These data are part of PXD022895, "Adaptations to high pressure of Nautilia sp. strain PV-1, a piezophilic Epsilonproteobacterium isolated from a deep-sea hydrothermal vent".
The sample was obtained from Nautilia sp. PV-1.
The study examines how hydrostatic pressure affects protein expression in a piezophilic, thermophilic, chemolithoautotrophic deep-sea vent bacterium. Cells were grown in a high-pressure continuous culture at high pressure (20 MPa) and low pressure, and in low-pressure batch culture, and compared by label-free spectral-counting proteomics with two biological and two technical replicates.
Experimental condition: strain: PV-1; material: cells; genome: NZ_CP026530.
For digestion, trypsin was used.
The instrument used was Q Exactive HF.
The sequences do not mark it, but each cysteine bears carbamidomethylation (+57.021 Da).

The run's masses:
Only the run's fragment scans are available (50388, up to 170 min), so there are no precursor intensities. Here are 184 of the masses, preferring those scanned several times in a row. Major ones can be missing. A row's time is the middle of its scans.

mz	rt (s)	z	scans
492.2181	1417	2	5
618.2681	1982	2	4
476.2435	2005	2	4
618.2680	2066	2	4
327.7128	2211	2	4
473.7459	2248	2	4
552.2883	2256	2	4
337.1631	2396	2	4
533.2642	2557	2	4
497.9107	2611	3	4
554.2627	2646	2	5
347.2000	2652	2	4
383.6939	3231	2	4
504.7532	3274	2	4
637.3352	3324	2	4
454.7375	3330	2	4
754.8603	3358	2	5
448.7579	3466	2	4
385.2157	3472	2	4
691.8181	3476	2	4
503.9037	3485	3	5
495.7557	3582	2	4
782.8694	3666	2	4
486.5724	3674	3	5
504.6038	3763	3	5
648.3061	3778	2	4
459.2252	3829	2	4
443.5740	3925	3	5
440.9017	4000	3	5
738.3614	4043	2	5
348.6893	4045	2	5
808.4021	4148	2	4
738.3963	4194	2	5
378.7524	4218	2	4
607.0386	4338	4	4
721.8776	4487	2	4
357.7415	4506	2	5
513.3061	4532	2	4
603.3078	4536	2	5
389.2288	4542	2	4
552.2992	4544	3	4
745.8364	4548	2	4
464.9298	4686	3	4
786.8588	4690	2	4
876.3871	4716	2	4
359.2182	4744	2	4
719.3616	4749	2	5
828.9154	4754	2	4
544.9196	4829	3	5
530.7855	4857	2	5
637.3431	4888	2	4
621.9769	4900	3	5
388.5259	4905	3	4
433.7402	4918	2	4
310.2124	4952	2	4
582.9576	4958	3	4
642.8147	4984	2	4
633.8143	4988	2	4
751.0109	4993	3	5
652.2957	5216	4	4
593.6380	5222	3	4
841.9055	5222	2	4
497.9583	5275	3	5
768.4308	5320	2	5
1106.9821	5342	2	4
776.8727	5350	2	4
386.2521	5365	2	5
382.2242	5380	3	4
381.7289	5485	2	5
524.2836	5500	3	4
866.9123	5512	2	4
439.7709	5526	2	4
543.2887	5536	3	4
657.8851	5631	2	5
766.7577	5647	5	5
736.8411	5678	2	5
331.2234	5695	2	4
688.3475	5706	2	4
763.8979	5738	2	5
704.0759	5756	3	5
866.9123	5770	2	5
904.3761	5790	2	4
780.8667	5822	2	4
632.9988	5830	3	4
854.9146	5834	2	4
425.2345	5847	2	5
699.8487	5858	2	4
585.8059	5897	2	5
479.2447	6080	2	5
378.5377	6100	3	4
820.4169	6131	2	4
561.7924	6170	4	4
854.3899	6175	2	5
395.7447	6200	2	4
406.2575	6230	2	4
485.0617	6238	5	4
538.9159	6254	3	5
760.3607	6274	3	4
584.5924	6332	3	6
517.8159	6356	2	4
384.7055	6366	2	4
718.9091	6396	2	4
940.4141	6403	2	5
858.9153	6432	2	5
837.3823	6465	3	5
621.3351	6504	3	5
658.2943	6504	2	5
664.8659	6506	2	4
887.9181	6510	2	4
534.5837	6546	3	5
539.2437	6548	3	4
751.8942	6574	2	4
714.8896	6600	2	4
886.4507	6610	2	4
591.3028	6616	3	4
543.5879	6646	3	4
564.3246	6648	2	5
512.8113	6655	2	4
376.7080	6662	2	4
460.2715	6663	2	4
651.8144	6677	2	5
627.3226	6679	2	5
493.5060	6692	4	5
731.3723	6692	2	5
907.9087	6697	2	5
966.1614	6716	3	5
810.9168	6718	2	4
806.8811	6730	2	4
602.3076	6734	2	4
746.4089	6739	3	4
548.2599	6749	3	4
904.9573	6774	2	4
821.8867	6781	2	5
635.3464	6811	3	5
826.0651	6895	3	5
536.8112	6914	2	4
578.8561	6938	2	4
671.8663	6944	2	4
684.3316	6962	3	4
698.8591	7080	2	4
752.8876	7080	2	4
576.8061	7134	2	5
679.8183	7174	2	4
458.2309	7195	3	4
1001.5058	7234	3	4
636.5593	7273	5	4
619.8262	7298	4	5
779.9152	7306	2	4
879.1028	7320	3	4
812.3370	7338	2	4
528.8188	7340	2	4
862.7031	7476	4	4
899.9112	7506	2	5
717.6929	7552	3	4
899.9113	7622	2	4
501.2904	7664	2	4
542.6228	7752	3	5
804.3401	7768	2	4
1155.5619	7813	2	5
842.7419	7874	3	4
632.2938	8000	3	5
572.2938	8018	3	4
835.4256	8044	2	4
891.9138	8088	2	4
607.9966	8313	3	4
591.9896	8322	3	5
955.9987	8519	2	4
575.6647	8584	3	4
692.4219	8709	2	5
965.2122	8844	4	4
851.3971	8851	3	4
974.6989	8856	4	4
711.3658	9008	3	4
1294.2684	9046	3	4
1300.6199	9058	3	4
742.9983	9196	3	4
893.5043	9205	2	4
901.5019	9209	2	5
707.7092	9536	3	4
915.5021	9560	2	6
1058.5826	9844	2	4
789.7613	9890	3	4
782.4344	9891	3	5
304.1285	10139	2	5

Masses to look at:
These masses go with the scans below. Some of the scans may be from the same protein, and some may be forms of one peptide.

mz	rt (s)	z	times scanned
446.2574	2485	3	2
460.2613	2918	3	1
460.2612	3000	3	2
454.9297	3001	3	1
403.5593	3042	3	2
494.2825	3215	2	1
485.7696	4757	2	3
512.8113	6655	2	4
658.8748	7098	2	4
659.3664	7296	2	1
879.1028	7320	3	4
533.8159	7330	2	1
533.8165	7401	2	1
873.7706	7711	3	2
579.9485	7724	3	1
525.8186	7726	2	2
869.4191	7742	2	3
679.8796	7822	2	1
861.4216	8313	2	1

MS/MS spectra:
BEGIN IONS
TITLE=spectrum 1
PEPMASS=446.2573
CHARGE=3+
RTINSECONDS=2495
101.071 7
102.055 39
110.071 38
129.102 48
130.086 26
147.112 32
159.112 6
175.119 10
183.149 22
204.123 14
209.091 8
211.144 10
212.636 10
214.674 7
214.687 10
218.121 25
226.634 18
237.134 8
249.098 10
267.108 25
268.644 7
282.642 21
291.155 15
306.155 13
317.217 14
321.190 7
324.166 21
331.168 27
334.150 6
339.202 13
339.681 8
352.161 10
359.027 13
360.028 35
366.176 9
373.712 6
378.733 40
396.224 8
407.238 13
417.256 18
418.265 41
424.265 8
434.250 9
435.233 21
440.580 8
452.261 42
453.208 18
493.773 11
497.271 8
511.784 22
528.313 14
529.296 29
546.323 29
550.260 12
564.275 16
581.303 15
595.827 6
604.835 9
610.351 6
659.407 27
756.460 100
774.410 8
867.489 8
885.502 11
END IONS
Suggested sequence: KSVHEPLQTGLK
Probability: 99%
Protein: ATP synthase subunit alpha (atpA, B9L7Y5, Nautilia profundicola)
Fragment assignments:
101.071  imm Q
102.055  imm E
110.071  imm H
129.102  y1-H2O
130.086  y1-NH3
147.112  y1
159.112  y3++
183.149  internal PL-CO
211.144  internal PL
218.121  b4-NH3++
226.634  b4++
237.134  internal VH
249.098  internal HE-H2O
267.108  internal HE
282.642  b5-NH3++
291.155  b5++
306.155  internal SVH-H2O
317.217  y3
324.166  internal SVH
331.168  b6-NH3++
339.202  internal PLQ
339.681  b6++
366.176  internal VHE
378.733  y7++
396.224  b7++
418.265  y4
424.265  a4
434.250  b4-H2O
435.233  b4-NH3
440.580  parent-NH3+++
452.261  b4
453.208  internal SVHE
497.271  internal PLQTG
511.784  y9++
528.313  y5-H2O
529.296  y5-NH3
546.323  y5
564.275  b5-NH3
581.303  b5
595.827  b11++
604.835  y11++
610.351  internal PLQTGL
659.407  y6
756.460  y7
774.410  b7-NH3
867.489  y8-H2O
885.502  y8

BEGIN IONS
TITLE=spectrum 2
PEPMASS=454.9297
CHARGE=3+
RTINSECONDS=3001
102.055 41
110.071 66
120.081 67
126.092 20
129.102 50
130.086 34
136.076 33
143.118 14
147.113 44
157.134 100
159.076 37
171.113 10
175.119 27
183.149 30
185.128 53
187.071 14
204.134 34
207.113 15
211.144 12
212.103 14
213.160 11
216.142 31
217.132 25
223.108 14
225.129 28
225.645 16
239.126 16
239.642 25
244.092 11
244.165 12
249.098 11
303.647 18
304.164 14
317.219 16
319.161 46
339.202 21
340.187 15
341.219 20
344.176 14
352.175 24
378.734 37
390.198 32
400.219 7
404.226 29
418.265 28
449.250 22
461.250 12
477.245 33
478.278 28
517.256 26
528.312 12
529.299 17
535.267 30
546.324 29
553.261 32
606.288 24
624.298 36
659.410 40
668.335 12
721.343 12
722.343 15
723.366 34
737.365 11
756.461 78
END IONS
Compared with scan 1, the neutral mass is about 26.02 Da heavier. Shared peaks include scan 1's y1, y3, y4, y5, y6, y7 and y7++. Moved by the same mass, divided by the ion's charge: that scan's b4 to 478.278, b4++ to 239.642, b5++ to 304.164.
Suggested sequence: (+26)-KSVHEPLQTGLK
Probability: 85%
Protein: ATP synthase subunit alpha (atpA, B9L7Y5, Nautilia profundicola)
Fragment assignments:
102.055  imm E
110.071  imm H
129.102  y1-H2O
130.086  y1-NH3
147.113  y1
171.113  b3++
239.642  b4++
304.164  b5++
317.219  y3
339.202  internal PLQ
340.187  internal EPL
341.219  b3
344.176  b6-NH3++
378.734  y7++
400.219  internal LQTG
418.265  y4
449.250  parent-NH3+++
461.250  b4-NH3
477.245  internal HEPL
478.278  b4
528.312  y5-H2O
529.299  y5-NH3
546.324  y5
659.410  y6
756.461  y7

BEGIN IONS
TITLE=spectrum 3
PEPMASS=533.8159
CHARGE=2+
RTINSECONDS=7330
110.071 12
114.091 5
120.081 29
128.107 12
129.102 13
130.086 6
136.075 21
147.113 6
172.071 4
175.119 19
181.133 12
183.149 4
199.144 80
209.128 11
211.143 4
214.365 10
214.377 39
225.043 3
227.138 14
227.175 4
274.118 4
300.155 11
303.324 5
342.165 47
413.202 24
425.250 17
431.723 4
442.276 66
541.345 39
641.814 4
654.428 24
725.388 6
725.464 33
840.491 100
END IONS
Suggested sequence: (ac)-AIDALVPIGR
Probability: 85%
Protein: ATP synthase subunit alpha (atpA, B9L7Y5, Nautilia profundicola)
Fragment assignments:
175.119  y1
183.149  internal PI-CO
199.144  a2
209.128  b2-H2O
211.143  internal PI
227.138  b2
300.155  internal IDA
342.165  b3
413.202  b4
425.250  y4-NH3
442.276  y4
541.345  y5
654.428  y6
725.464  y7
840.491  y8

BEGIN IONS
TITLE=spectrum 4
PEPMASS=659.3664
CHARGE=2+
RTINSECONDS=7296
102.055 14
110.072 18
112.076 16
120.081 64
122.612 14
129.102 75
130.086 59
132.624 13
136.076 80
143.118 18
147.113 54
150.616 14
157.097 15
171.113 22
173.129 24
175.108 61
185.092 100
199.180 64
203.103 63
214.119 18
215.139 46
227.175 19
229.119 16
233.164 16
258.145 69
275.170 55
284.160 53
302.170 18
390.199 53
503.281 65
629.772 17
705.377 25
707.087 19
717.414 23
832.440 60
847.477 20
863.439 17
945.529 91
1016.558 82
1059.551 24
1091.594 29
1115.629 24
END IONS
Suggested sequence: TTVALDTILN(deam)QK
Probability: 98%
Protein: ATP synthase subunit alpha (atpA, B9L7Y5, Nautilia profundicola)
Fragment assignments:
129.102  y1-H2O
130.086  y1-NH3
143.118  internal VA-CO
147.113  y1
171.113  internal VA
175.108  a2
185.092  b2-H2O
199.180  internal IL-CO
203.103  b2
215.139  internal TI
227.175  internal IL
229.119  internal LD
258.145  y2-NH3
275.170  y2
284.160  b3-H2O
302.170  b3
390.199  y3
503.281  y4
717.414  y6
832.440  y7
945.529  y8
1016.558  y9
1115.629  y10

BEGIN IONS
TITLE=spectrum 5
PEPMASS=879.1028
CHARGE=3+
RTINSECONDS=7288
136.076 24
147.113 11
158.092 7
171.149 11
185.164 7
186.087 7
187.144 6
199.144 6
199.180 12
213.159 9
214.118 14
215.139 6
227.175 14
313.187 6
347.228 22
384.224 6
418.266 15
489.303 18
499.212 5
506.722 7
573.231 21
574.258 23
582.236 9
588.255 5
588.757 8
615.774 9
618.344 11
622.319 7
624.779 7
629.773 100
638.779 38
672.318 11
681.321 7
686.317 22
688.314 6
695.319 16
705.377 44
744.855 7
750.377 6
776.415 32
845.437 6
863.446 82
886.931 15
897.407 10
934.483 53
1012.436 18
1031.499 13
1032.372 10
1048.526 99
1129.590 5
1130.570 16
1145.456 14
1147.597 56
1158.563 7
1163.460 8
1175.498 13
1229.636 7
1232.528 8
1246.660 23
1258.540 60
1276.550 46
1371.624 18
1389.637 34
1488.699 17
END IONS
Suggested sequence: ILEEHGAM(ox)DYTIVVNASASEAASLK
Probability: 99%
Protein: ATP synthase subunit alpha (atpA, B9L7Y5, Nautilia profundicola)
Fragment assignments:
136.076  imm Y
147.113  y1
158.092  internal NA-CO
171.149  internal VV-CO
185.164  internal IV-CO
186.087  internal NA
187.144  internal TI-CO
199.144  internal VV
199.180  a2
213.159  internal IV
214.118  internal VN
215.139  internal TI
227.175  b2
313.187  internal VVN
347.228  y3
384.224  internal VVNA
418.266  y4
489.303  y5
506.722  b9++
588.255  b10++
588.757  b10++ isotope
618.344  y6
622.319  b5
629.773  b11-H2O++
638.779  b11++
686.317  b12-H2O++
695.319  b12++
705.377  y7
744.855  b13++
750.377  b7
776.415  y8
845.437  y9-H2O
863.446  y9
886.931  b16++
897.407  b8
934.483  y10
1012.436  b9
1031.499  y11-NH3
1048.526  y11
1129.590  y12-H2O
1130.570  y12-NH3
1147.597  y12
1175.498  b10
1229.636  y13-NH3
1246.660  y13
1258.540  b11-H2O
1276.550  b11
1371.624  b12-H2O
1389.637  b12
1488.699  b13

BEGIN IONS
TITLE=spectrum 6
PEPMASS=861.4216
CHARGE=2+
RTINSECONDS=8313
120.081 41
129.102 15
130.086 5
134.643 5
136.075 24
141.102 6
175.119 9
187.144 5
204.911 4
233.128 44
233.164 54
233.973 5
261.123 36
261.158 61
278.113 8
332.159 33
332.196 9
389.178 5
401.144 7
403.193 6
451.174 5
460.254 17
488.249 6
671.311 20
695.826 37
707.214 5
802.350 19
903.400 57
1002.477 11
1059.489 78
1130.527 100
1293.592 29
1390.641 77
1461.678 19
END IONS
Suggested sequence: FLAPYAGVTMGEYFR
Probability: 99%
Protein: ATP synthase subunit alpha (atpA, B9L7Y5, Nautilia profundicola)
Fragment assignments:
120.081  imm F
136.075  imm Y
175.119  y1
233.128  internal PY-CO
233.164  a2
261.123  internal PY
261.158  b2
332.159  internal APY
332.196  b3
389.178  internal PYAG
403.193  internal APYA
488.249  internal PYAGV
671.311  y5
695.826  y12++
802.350  y6
903.400  y7
1002.477  y8
1059.489  y9
1130.527  y10
1293.592  y11
1390.641  y12
1461.678  y13

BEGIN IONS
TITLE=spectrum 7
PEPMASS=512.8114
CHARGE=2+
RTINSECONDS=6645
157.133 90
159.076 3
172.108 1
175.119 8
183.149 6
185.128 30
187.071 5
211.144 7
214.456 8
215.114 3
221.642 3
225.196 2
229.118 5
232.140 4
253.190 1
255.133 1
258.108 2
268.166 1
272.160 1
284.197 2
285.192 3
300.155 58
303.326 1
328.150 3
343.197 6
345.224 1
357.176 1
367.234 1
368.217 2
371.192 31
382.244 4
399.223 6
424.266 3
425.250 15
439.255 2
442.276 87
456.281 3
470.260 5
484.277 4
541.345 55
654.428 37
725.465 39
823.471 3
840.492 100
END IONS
Compared with scan 3, the neutral mass is about 42.01 Da lighter. Recurring here: scan 3's y1, y4, y5, y6, y7 and y8. Moved by the same mass: that scan's b2 to 185.128, b3 to 300.155, b4 to 371.192.
Suggested sequence: AIDALVPIGR
Probability: 99%
Protein: ATP synthase subunit alpha (atpA, B9L7Y5, Nautilia profundicola)
Fragment assignments:
157.133  a2
159.076  internal DA-CO
175.119  y1
183.149  internal PI-CO
185.128  b2
187.071  internal DA
211.144  internal PI
215.114  y2-NH3
229.118  internal ID
232.140  y2
268.166  internal PIG
272.160  a3
284.197  internal ALV
300.155  b3
343.197  a4
345.224  y3
367.234  internal VPIG
371.192  b4
399.223  internal DALV
424.266  y4-H2O
425.250  y4-NH3
442.276  y4
456.281  a5
484.277  b5
541.345  y5
654.428  y6
725.465  y7
823.471  y8-NH3
840.492  y8

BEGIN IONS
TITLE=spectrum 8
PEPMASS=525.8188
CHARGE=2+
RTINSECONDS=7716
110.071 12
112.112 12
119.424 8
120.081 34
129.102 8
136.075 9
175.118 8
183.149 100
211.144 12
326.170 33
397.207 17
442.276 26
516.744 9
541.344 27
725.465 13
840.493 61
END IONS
Compared with scan 7, the neutral mass is about 26.01 Da heavier. Recurring here: scan 7's y1, y4, y5, y7 and y8. Moved by the same mass: that scan's b2 to 211.144, b3 to 326.170, b4 to 397.207.
Suggested sequence: (+26)-AIDALVPIGR
Probability: 85%
Protein: ATP synthase subunit alpha (atpA, B9L7Y5, Nautilia profundicola)
Fragment assignments:
175.118  y1
183.149  a2
211.144  b2
326.170  b3
397.207  b4
442.276  y4
541.344  y5
725.465  y7
840.493  y8

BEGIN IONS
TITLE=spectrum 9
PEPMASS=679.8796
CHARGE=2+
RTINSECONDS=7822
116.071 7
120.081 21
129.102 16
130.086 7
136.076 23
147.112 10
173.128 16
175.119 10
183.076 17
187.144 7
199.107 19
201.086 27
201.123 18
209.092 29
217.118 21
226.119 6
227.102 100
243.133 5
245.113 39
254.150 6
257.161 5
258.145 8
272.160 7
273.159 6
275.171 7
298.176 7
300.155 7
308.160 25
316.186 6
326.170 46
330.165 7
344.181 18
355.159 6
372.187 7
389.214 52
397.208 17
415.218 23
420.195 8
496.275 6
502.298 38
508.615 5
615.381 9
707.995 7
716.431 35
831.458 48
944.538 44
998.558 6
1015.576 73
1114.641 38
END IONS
Suggested sequence: (ac)-TTVALDTILNQK
Probability: 75%
Protein: ATP synthase subunit alpha (atpA, B9L7Y5, Nautilia profundicola), if the peptide is right
Fragment assignments:
116.071  a1
129.102  y1-H2O
130.086  y1-NH3
147.112  y1
173.128  internal TV-CO
201.123  internal TV
217.118  a2
227.102  b2-H2O
245.113  b2
254.150  internal TVA-H2O
257.161  y2-H2O
258.145  y2-NH3
272.160  internal TVA
275.171  y2
300.155  internal ALD
316.186  a3
326.170  b3-H2O
330.165  internal LDT
344.181  b3
372.187  y3-NH3
389.214  y3
397.208  b4-H2O
415.218  b4
502.298  y4
615.381  y5
716.431  y6
831.458  y7
944.538  y8
998.558  y9-NH3
1015.576  y9
1114.641  y10

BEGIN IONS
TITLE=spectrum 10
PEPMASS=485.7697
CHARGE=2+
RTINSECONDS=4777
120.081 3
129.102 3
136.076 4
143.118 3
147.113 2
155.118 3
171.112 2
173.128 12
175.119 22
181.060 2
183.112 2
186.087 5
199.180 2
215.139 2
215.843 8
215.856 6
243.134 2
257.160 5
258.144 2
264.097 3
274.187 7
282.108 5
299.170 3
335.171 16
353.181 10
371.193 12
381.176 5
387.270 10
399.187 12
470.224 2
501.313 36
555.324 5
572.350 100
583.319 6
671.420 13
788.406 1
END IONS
Suggested sequence: (pyro)-QSTVANIVR
Probability: 99%
Protein: ATP synthase subunit alpha (atpA, B9L7Y5, Nautilia profundicola)
Fragment assignments:
143.118  internal VA-CO
171.112  internal VA
175.119  y1
181.060  b2-H2O
186.087  internal AN
257.160  y2-NH3
274.187  y2
282.108  b3-H2O
299.170  internal ANI
371.193  a4
381.176  b4-H2O
387.270  y3
399.187  b4
470.224  b5
501.313  y4
555.324  y5-NH3
572.350  y5
671.420  y6

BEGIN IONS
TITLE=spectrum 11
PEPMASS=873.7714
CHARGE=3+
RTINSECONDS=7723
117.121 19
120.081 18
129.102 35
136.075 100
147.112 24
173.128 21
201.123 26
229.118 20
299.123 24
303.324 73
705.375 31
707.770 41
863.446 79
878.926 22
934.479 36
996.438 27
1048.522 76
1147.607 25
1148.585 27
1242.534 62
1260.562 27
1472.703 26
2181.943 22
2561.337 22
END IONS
Relative to scan 5, the neutral mass is about 15.99 Da lighter. Shared peaks include that scan's y1, y7, y9, y10 and y11. Moved by the same mass, divided by the ion's charge: scan 5's b9 to 996.438, b11 to 1260.562, b13 to 1472.703, b16++ to 878.926.
Suggested sequence: ILEEHGAMDYTIVVNASASEAASLK
Probability: 90%
Protein: ATP synthase subunit alpha (atpA, B9L7Y5, Nautilia profundicola)
Fragment assignments:
129.102  y1-H2O
136.075  imm Y
147.112  y1
201.123  y4-NH3++
705.375  y7
863.446  y9
878.926  b16++
934.479  y10
996.438  b9
1048.522  y11
1242.534  b11-H2O
1260.562  b11
1472.703  b13

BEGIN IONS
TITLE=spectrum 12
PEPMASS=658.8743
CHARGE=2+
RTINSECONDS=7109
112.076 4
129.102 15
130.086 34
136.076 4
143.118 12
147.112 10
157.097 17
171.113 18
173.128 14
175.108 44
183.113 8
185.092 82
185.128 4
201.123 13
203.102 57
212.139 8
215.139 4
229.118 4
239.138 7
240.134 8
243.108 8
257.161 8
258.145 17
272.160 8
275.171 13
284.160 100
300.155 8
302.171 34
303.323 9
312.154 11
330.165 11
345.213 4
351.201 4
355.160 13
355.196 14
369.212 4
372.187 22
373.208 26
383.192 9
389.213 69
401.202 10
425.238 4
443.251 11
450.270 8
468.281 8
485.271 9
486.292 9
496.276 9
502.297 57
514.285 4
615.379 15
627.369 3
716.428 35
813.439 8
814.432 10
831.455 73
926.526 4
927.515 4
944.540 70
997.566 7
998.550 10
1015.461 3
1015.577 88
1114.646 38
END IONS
Against scan 4, the neutral mass is about 0.98 Da lighter. Shared peaks include scan 4's b2, b3, y1 and y2. Shifted by that mass: scan 4's y3 to 389.213, y4 to 502.297, y6 to 716.428, y7 to 831.455, y8 to 944.540.
Suggested sequence: TTVALDTILNQK
Probability: 99%
Protein: ATP synthase subunit alpha (atpA, B9L7Y5, Nautilia profundicola)
Fragment assignments:
129.102  y1-H2O
130.086  y1-NH3
143.118  internal VA-CO
147.112  y1
171.113  internal VA
173.128  internal TV-CO
175.108  a2
183.113  internal TV-H2O
185.092  b2-H2O
185.128  internal AL
201.123  internal TV
203.102  b2
215.139  internal TI
229.118  internal LD
243.108  internal NQ
257.161  y2-H2O
258.145  y2-NH3
272.160  internal TVA
275.171  y2
284.160  b3-H2O
300.155  internal ALD
302.171  b3
312.154  internal LDT-H2O
330.165  internal LDT
345.213  a4
355.196  b4-H2O
372.187  y3-NH3
373.208  b4
389.213  y3
401.202  internal ALDT
443.251  internal LDTI
468.281  b5-H2O
485.271  y4-NH3
486.292  b5
502.297  y4
615.379  y5
716.428  y6
813.439  y7-H2O
814.432  y7-NH3
831.455  y7
926.526  y8-H2O
927.515  y8-NH3
944.540  y8
997.566  y9-H2O
998.550  y9-NH3
1015.577  y9
1114.646  y10

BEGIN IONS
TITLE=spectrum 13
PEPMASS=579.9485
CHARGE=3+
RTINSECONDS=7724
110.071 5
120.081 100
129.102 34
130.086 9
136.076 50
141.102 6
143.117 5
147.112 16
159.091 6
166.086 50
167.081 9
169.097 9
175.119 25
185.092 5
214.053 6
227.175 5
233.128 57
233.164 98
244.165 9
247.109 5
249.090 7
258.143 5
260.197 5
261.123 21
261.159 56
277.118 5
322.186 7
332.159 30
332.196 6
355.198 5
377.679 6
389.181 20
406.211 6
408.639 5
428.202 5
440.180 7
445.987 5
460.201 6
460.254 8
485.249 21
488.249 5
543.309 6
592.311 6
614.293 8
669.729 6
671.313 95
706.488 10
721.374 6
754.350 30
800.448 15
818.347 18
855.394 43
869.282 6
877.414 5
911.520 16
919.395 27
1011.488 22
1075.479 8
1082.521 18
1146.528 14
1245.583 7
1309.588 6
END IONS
Compared with scan 6, the neutral mass is about 16.00 Da heavier. The peaks in common include that scan's b2, b3, y1 and y5. Shifted by that mass: that scan's y6 to 818.347, y7 to 919.395, y9 to 1075.479, y10 to 1146.528, y11 to 1309.588.
Suggested sequence: FLAPYAGVTM(ox)GEYFR
Probability: 99%
Protein: ATP synthase subunit alpha (atpA, B9L7Y5, Nautilia profundicola)
Fragment assignments:
120.081  imm F
136.076  imm Y
141.102  internal AP-CO
169.097  internal AP
175.119  y1
233.128  internal PY-CO
233.164  a2
249.090  internal TM(ox)
258.143  internal GVT
261.123  internal PY
261.159  b2
322.186  y2
332.159  internal APY
332.196  b3
389.181  internal PYAG
428.202  y7-CH4SO++
440.180  internal EYF
460.201  y7++
485.249  y3
488.249  internal PYAGV
592.311  b5
614.293  y4
671.313  y5
754.350  y6-CH4SO
818.347  y6
855.394  y7-CH4SO
919.395  y7
1011.488  y9-CH4SO
1075.479  y9
1082.521  y10-CH4SO
1146.528  y10
1245.583  y11-CH4SO
1309.588  y11

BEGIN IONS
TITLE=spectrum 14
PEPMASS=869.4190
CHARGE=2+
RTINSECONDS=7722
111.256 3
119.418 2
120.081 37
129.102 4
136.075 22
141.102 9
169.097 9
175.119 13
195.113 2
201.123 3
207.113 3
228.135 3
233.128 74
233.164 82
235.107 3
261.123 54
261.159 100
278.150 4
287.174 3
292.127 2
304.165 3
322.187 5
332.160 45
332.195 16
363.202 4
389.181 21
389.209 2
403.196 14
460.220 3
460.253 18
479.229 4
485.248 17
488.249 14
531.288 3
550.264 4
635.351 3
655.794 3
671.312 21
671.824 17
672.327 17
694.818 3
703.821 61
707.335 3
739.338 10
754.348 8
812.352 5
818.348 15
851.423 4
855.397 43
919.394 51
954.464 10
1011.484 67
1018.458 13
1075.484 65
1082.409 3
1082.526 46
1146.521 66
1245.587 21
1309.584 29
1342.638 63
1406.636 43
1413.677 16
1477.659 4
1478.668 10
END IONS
Same neutral mass as scan 13, in a different charge state and at about the same time. Shared peaks include scan 13's y2, y3, y5, y6, y7, y9, y10 and y11.
Suggested sequence: FLAPYAGVTM(ox)GEYFR
Probability: 99%
Protein: ATP synthase subunit alpha (atpA, B9L7Y5, Nautilia profundicola)
Fragment assignments:
120.081  imm F
136.075  imm Y
141.102  internal AP-CO
169.097  internal AP
175.119  y1
201.123  internal VT
207.113  internal YA-CO
228.135  internal AGV
233.128  internal PY-CO
233.164  a2
235.107  internal YA
261.123  internal PY
261.159  b2
292.127  internal YAG
322.187  y2
332.160  internal APY
332.195  b3
389.181  internal PYAG
403.196  internal APYA
485.248  y3
488.249  internal PYAGV
671.312  y5
671.824  y12-CH4SO++
672.327  y12-CH4SO++ isotope
694.818  y12-H2O++
703.821  y12++
739.338  y13++
754.348  y6-CH4SO
818.348  y6
855.397  y7-CH4SO
919.394  y7
954.464  y8-CH4SO
1011.484  y9-CH4SO
1018.458  y8
1075.484  y9
1082.526  y10-CH4SO
1146.521  y10
1245.587  y11-CH4SO
1309.584  y11
1342.638  y12-CH4SO
1406.636  y12
1413.677  y13-CH4SO
1477.659  y13

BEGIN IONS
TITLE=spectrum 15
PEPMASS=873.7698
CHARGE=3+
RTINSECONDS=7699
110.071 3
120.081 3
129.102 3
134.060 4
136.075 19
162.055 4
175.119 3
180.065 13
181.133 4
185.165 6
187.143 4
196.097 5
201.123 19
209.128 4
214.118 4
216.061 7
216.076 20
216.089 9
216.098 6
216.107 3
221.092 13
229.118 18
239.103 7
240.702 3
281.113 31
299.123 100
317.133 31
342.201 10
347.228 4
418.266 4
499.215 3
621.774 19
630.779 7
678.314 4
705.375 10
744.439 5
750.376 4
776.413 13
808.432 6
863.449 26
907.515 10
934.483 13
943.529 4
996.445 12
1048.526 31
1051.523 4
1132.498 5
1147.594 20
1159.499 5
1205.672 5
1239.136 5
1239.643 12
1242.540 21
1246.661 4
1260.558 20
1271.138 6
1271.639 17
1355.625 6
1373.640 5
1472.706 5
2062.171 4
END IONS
The same precursor as scan 11 and at about the same time. Shared peaks include that scan's b9, b11, b13, y7, y9, y10 and y11.
Suggested sequence: ILEEHGAMDYTIVVNASASEAASLK
Probability: 99%
Protein: ATP synthase subunit alpha (atpA, B9L7Y5, Nautilia profundicola)
Fragment assignments:
110.071  imm H
129.102  y1-H2O
136.075  imm Y
201.123  y4-NH3++
214.118  internal VN
347.228  y3
418.266  y4
621.774  b11-H2O++
630.779  b11++
678.314  b12-H2O++
705.375  y7
750.376  b7
776.413  y8
863.449  y9
934.483  y10
996.445  b9
1048.526  y11
1147.594  y12
1159.499  b10
1242.540  b11-H2O
1246.661  y13
1260.558  b11
1355.625  b12-H2O
1373.640  b12
1472.706  b13

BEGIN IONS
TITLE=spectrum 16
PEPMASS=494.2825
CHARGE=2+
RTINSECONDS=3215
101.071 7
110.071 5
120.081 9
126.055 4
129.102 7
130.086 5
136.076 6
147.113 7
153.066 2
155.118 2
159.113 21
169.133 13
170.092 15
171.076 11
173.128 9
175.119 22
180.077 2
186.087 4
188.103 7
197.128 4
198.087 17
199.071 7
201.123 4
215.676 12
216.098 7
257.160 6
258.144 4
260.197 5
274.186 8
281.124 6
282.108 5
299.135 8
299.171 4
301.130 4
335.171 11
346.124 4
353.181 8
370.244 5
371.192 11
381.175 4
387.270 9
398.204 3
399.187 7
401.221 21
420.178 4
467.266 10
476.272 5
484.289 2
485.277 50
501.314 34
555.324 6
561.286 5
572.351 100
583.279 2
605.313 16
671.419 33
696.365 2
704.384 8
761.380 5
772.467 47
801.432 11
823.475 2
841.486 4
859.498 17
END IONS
Against scan 10, the neutral mass is about 17.03 Da heavier. Shared peaks include scan 10's y1, y2, y3, y4, y5 and y6.
Suggested sequence: QSTVANIVR
Probability: 99%
Protein: ATP synthase subunit alpha (atpA, B9L7Y5, Nautilia profundicola)
Fragment assignments:
101.071  a1
173.128  internal TV-CO
175.119  y1
186.087  internal AN
188.103  a2
198.087  b2-H2O
199.071  b2-NH3
201.123  internal TV
216.098  b2
257.160  y2-NH3
274.186  y2
299.135  b3-H2O
299.171  internal ANI
370.244  y3-NH3
387.270  y3
398.204  b4-H2O
399.187  b4-NH3
484.289  y4-NH3
485.277  parent-H2O++
501.314  y4
555.324  y5-NH3
572.351  y5
583.279  b6-H2O
671.419  y6
696.365  b7-H2O
772.467  y7
841.486  y8-H2O
859.498  y8

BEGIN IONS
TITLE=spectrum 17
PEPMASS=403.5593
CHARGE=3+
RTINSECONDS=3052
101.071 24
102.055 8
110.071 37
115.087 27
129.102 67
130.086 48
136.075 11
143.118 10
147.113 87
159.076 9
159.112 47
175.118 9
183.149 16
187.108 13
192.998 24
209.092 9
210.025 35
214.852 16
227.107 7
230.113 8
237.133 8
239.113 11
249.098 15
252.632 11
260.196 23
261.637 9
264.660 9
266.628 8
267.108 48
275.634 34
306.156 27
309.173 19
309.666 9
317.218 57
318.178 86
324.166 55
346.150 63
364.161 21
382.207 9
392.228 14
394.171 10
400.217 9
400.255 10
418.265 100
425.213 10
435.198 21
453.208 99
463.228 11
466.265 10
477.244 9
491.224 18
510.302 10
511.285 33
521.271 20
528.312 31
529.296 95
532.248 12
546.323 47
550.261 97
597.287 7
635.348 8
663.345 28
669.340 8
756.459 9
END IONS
Against scan 1, the neutral mass is about 128.09 Da lighter. Shared peaks include scan 1's y1, y3, y3++, y4, y5 and y7. Moved by the same mass, divided by the ion's charge: scan 1's b4 to 324.166 (b3 here), b5 to 453.208 (b4 here), b5++ to 227.107 (b4++ here), b6++ to 275.634 (b5++ here).
Suggested sequence: SVHEPLQTGLK
Probability: 99%
Protein: ATP synthase subunit alpha (atpA, B9L7Y5, Nautilia profundicola)
Fragment assignments:
101.071  imm Q
102.055  imm E
110.071  imm H
129.102  y1-H2O
130.086  y1-NH3
147.113  y1
159.076  internal TG
159.112  y3++
187.108  b2
227.107  b4++
230.113  internal QT
237.133  internal VH
239.113  internal HE-CO
249.098  internal HE-H2O
260.196  y2
264.660  y5-H2O++
266.628  b5-H2O++
267.108  internal HE
275.634  b5++
306.156  b3-H2O
317.218  y3
324.166  b3
346.150  internal HEP-H2O
364.161  internal HEP
400.217  internal LQTG
400.255  y4-H2O
418.265  y4
425.213  a4
435.198  b4-H2O
453.208  b4
463.228  internal VHEP
477.244  internal HEPL
528.312  y5-H2O
529.296  y5-NH3
532.248  b5-H2O
546.323  y5
550.261  b5
635.348  a6
663.345  b6
756.459  y7

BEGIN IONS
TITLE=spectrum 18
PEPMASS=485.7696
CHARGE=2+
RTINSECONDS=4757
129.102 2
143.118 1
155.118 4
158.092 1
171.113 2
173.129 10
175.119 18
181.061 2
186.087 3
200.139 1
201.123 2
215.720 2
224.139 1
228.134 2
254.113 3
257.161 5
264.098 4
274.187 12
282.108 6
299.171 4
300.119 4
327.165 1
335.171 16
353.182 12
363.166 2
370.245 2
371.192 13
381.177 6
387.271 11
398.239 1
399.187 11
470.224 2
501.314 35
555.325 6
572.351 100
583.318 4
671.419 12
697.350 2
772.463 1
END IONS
Same precursor as scan 10 and at about the same time. Shared peaks include scan 10's b4, b5, y1, y2, y3, y4, y5 and y6.
Suggested sequence: (pyro)-QSTVANIVR
Probability: 99%
Protein: ATP synthase subunit alpha (atpA, B9L7Y5, Nautilia profundicola)
Fragment assignments:
143.118  internal VA-CO
158.092  y1-NH3
171.113  internal VA
173.129  internal TV-CO
175.119  y1
181.061  b2-H2O
186.087  internal AN
200.139  internal NI-CO
201.123  internal TV
228.134  internal NI
257.161  y2-NH3
274.187  y2
282.108  b3-H2O
299.171  internal ANI
300.119  b3
370.245  y3-NH3
371.192  a4
381.177  b4-H2O
387.271  y3
398.239  internal VANI
399.187  b4
470.224  b5
501.314  y4
555.325  y5-NH3
572.351  y5
671.419  y6
697.350  b7
772.463  y7

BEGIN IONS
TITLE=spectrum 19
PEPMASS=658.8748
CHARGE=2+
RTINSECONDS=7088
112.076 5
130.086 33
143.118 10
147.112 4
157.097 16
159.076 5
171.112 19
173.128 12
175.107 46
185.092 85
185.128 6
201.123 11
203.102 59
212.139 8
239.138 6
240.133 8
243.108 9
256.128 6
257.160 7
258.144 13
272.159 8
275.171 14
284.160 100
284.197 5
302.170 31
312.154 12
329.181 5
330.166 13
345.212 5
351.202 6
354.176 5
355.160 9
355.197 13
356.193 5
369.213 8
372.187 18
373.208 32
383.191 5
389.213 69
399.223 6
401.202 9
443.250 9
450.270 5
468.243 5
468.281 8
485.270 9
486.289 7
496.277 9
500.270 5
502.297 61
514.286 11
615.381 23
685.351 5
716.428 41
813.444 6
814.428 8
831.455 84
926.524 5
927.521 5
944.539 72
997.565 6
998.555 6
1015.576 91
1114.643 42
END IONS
The same precursor as scan 12 and at about the same time. Recurring here: that scan's y3, y4, y5, y6, y7, y8, y9 and y10.
Suggested sequence: TTVALDTILNQK
Probability: 99%
Protein: ATP synthase subunit alpha (atpA, B9L7Y5, Nautilia profundicola)
Fragment assignments:
130.086  y1-NH3
143.118  internal VA-CO
147.112  y1
171.112  internal VA
173.128  internal TV-CO
175.107  a2
185.092  b2-H2O
185.128  internal AL
201.123  internal TV
203.102  b2
243.108  internal NQ
257.160  y2-H2O
258.144  y2-NH3
272.159  internal TVA
275.171  y2
284.160  b3-H2O
284.197  internal VAL
302.170  b3
312.154  internal LDT-H2O
330.166  internal LDT
345.212  a4
355.197  b4-H2O
356.193  internal LNQ
372.187  y3-NH3
373.208  b4
389.213  y3
399.223  internal VALD
401.202  internal ALDT
443.250  internal LDTI
468.281  b5-H2O
485.270  y4-NH3
486.289  b5
502.297  y4
615.381  y5
716.428  y6
813.444  y7-H2O
814.428  y7-NH3
831.455  y7
926.524  y8-H2O
927.521  y8-NH3
944.539  y8
997.565  y9-H2O
998.555  y9-NH3
1015.576  y9
1114.643  y10

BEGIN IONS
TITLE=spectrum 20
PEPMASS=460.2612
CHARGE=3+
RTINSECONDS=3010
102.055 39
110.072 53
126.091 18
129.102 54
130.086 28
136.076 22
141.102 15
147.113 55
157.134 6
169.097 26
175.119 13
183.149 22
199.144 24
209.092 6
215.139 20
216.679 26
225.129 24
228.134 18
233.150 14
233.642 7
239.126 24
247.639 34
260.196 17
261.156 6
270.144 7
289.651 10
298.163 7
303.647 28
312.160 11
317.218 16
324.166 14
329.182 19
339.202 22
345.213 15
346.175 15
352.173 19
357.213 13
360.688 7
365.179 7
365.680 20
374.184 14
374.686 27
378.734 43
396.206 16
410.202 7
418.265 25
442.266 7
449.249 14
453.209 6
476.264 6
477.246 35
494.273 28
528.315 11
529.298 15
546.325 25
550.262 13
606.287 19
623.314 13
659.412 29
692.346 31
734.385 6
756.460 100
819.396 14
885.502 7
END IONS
Compared with scan 1, this peptide measures about 42.01 Da heavier. The peaks in common include that scan's y1, y3, y4, y5, y6, y7, y7++ and y8. Shifted by that mass, divided by the ion's charge: that scan's b4 to 494.273, b4++ to 247.639, b5 to 623.314, b5++ to 312.160, b6++ to 360.688.
Suggested sequence: (ac)-KSVHEPLQTGLK
Probability: 90%
Protein: ATP synthase subunit alpha (atpA, B9L7Y5, Nautilia profundicola)
Fragment assignments:
102.055  imm E
110.072  imm H
129.102  y1-H2O
130.086  y1-NH3
147.113  y1
239.126  b4-NH3++
247.639  b4++
260.196  y2
303.647  b5-NH3++
312.160  b5++
317.218  y3
324.166  internal SVH
339.202  b3-H2O
352.173  b6-NH3++
357.213  b3
360.688  b6++
378.734  y7++
418.265  y4
453.209  internal SVHE
476.264  b4-H2O
477.246  b4-NH3
494.273  b4
528.315  y5-H2O
529.298  y5-NH3
546.325  y5
606.287  b5-NH3
623.314  b5
659.412  y6
756.460  y7
885.502  y8

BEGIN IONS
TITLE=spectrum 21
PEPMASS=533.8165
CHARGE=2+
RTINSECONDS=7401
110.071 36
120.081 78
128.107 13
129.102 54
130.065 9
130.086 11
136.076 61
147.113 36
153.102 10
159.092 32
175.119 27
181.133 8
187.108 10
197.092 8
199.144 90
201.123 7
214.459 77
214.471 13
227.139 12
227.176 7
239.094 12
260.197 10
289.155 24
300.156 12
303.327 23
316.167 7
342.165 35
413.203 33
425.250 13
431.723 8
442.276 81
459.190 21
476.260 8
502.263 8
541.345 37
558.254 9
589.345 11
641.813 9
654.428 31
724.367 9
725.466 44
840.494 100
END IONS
The same precursor as scan 3. Shared peaks include that scan's b3, b4, y1, y4, y5, y6, y7 and y8.
Suggested sequence: (ac)-AIDALVPIGR
Probability: 85%
Protein: ATP synthase subunit alpha (atpA, B9L7Y5, Nautilia profundicola)
Fragment assignments:
175.119  y1
199.144  a2
227.139  b2
300.156  internal IDA
342.165  b3
413.203  b4
425.250  y4-NH3
442.276  y4
541.345  y5
654.428  y6
725.466  y7
840.494  y8

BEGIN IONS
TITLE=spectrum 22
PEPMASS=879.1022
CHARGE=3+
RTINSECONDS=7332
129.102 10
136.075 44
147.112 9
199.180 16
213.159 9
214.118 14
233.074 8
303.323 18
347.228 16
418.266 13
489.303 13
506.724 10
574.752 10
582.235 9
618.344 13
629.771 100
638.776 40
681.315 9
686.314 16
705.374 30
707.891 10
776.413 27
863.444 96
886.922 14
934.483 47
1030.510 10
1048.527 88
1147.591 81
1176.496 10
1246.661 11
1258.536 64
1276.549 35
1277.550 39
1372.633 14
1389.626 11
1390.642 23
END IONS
Same precursor as scan 5. The peaks in common include scan 5's y6, y7, y8, y9, y10, y11, y12 and y13.
Suggested sequence: ILEEHGAM(ox)DYTIVVNASASEAASLK
Probability: 99%
Protein: ATP synthase subunit alpha (atpA, B9L7Y5, Nautilia profundicola)
Fragment assignments:
129.102  y1-H2O
136.075  imm Y
147.112  y1
199.180  a2
213.159  internal IV
214.118  internal VN
347.228  y3
418.266  y4
489.303  y5
506.724  b9++
618.344  y6
629.771  b11-H2O++
638.776  b11++
686.314  b12-H2O++
705.374  y7
776.413  y8
863.444  y9
886.922  b16++
934.483  y10
1030.510  y11-H2O
1048.527  y11
1147.591  y12
1246.661  y13
1258.536  b11-H2O
1276.549  b11
1277.550  b11 isotope
1389.626  b12

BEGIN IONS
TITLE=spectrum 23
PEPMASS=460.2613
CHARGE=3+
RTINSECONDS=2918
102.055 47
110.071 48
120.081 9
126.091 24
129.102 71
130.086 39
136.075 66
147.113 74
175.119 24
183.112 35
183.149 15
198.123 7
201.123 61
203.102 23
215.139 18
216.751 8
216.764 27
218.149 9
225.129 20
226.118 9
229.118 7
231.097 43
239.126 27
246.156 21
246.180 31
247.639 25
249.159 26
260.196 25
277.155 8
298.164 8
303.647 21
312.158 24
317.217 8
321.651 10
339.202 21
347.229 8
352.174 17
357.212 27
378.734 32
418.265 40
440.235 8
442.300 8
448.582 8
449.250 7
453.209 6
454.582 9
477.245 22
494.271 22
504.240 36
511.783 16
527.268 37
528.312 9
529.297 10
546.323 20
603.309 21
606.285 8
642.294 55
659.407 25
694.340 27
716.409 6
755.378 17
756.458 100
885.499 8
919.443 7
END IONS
Same precursor as scan 20, but 2 min earlier. Recurring here: scan 20's y2, y3, y4, y5, y6, y7, y7++ and y8.
Suggested sequence: (ac)-KSVHEPLQTGLK
Probability: 85%
Protein: ATP synthase subunit alpha (atpA, B9L7Y5, Nautilia profundicola)
Fragment assignments:
102.055  imm E
110.071  imm H
129.102  y1-H2O
130.086  y1-NH3
147.113  y1
201.123  y4-NH3++
239.126  b4-NH3++
247.639  b4++
260.196  y2
303.647  b5-NH3++
312.158  b5++
317.217  y3
339.202  b3-H2O
352.174  b6-NH3++
357.212  b3
378.734  y7++
418.265  y4
453.209  internal SVHE
454.582  parent-NH3+++
477.245  b4-NH3
494.271  b4
511.783  y9++
528.312  y5-H2O
529.297  y5-NH3
546.323  y5
606.285  b5-NH3
659.407  y6
756.458  y7
885.499  y8

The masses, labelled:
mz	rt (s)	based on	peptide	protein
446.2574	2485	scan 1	KSVHEPLQTGLK	atpA
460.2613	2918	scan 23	(ac)-KSVHEPLQTGLK	atpA
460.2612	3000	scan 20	(ac)-KSVHEPLQTGLK	atpA
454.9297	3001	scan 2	(+26)-KSVHEPLQTGLK	atpA
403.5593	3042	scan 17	SVHEPLQTGLK	atpA
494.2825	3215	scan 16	QSTVANIVR	atpA
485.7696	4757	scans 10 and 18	(pyro)-QSTVANIVR	atpA
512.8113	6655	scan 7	AIDALVPIGR	atpA
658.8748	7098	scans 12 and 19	TTVALDTILNQK	atpA
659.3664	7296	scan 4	TTVALDTILN(deam)QK	atpA
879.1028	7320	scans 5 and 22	ILEEHGAM(ox)DYTIVVNASASEAASLK	atpA
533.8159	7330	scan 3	(ac)-AIDALVPIGR	atpA
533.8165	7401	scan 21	(ac)-AIDALVPIGR	atpA
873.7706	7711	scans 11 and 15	ILEEHGAMDYTIVVNASASEAASLK	atpA
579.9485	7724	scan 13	FLAPYAGVTM(ox)GEYFR	atpA
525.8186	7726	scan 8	(+26)-AIDALVPIGR	atpA
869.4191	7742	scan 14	FLAPYAGVTM(ox)GEYFR	atpA
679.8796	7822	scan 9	(ac)-TTVALDTILNQK (uncertain)	atpA, if the peptide is right
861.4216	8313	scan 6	FLAPYAGVTMGEYFR	atpA

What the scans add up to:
- Scans 1, 2, 3, 4, 5, 6, 7, 8, 10, 11, 12, 13, 14, 15, 16, 17, 18, 19, 20, 21, 22 and 23: 7 peptides of ATP synthase subunit alpha (atpA, B9L7Y5, Nautilia profundicola). These scans cover residues 137-158, 173-184 and 199-247 of its 499 residues. Scan 9 may belong here too.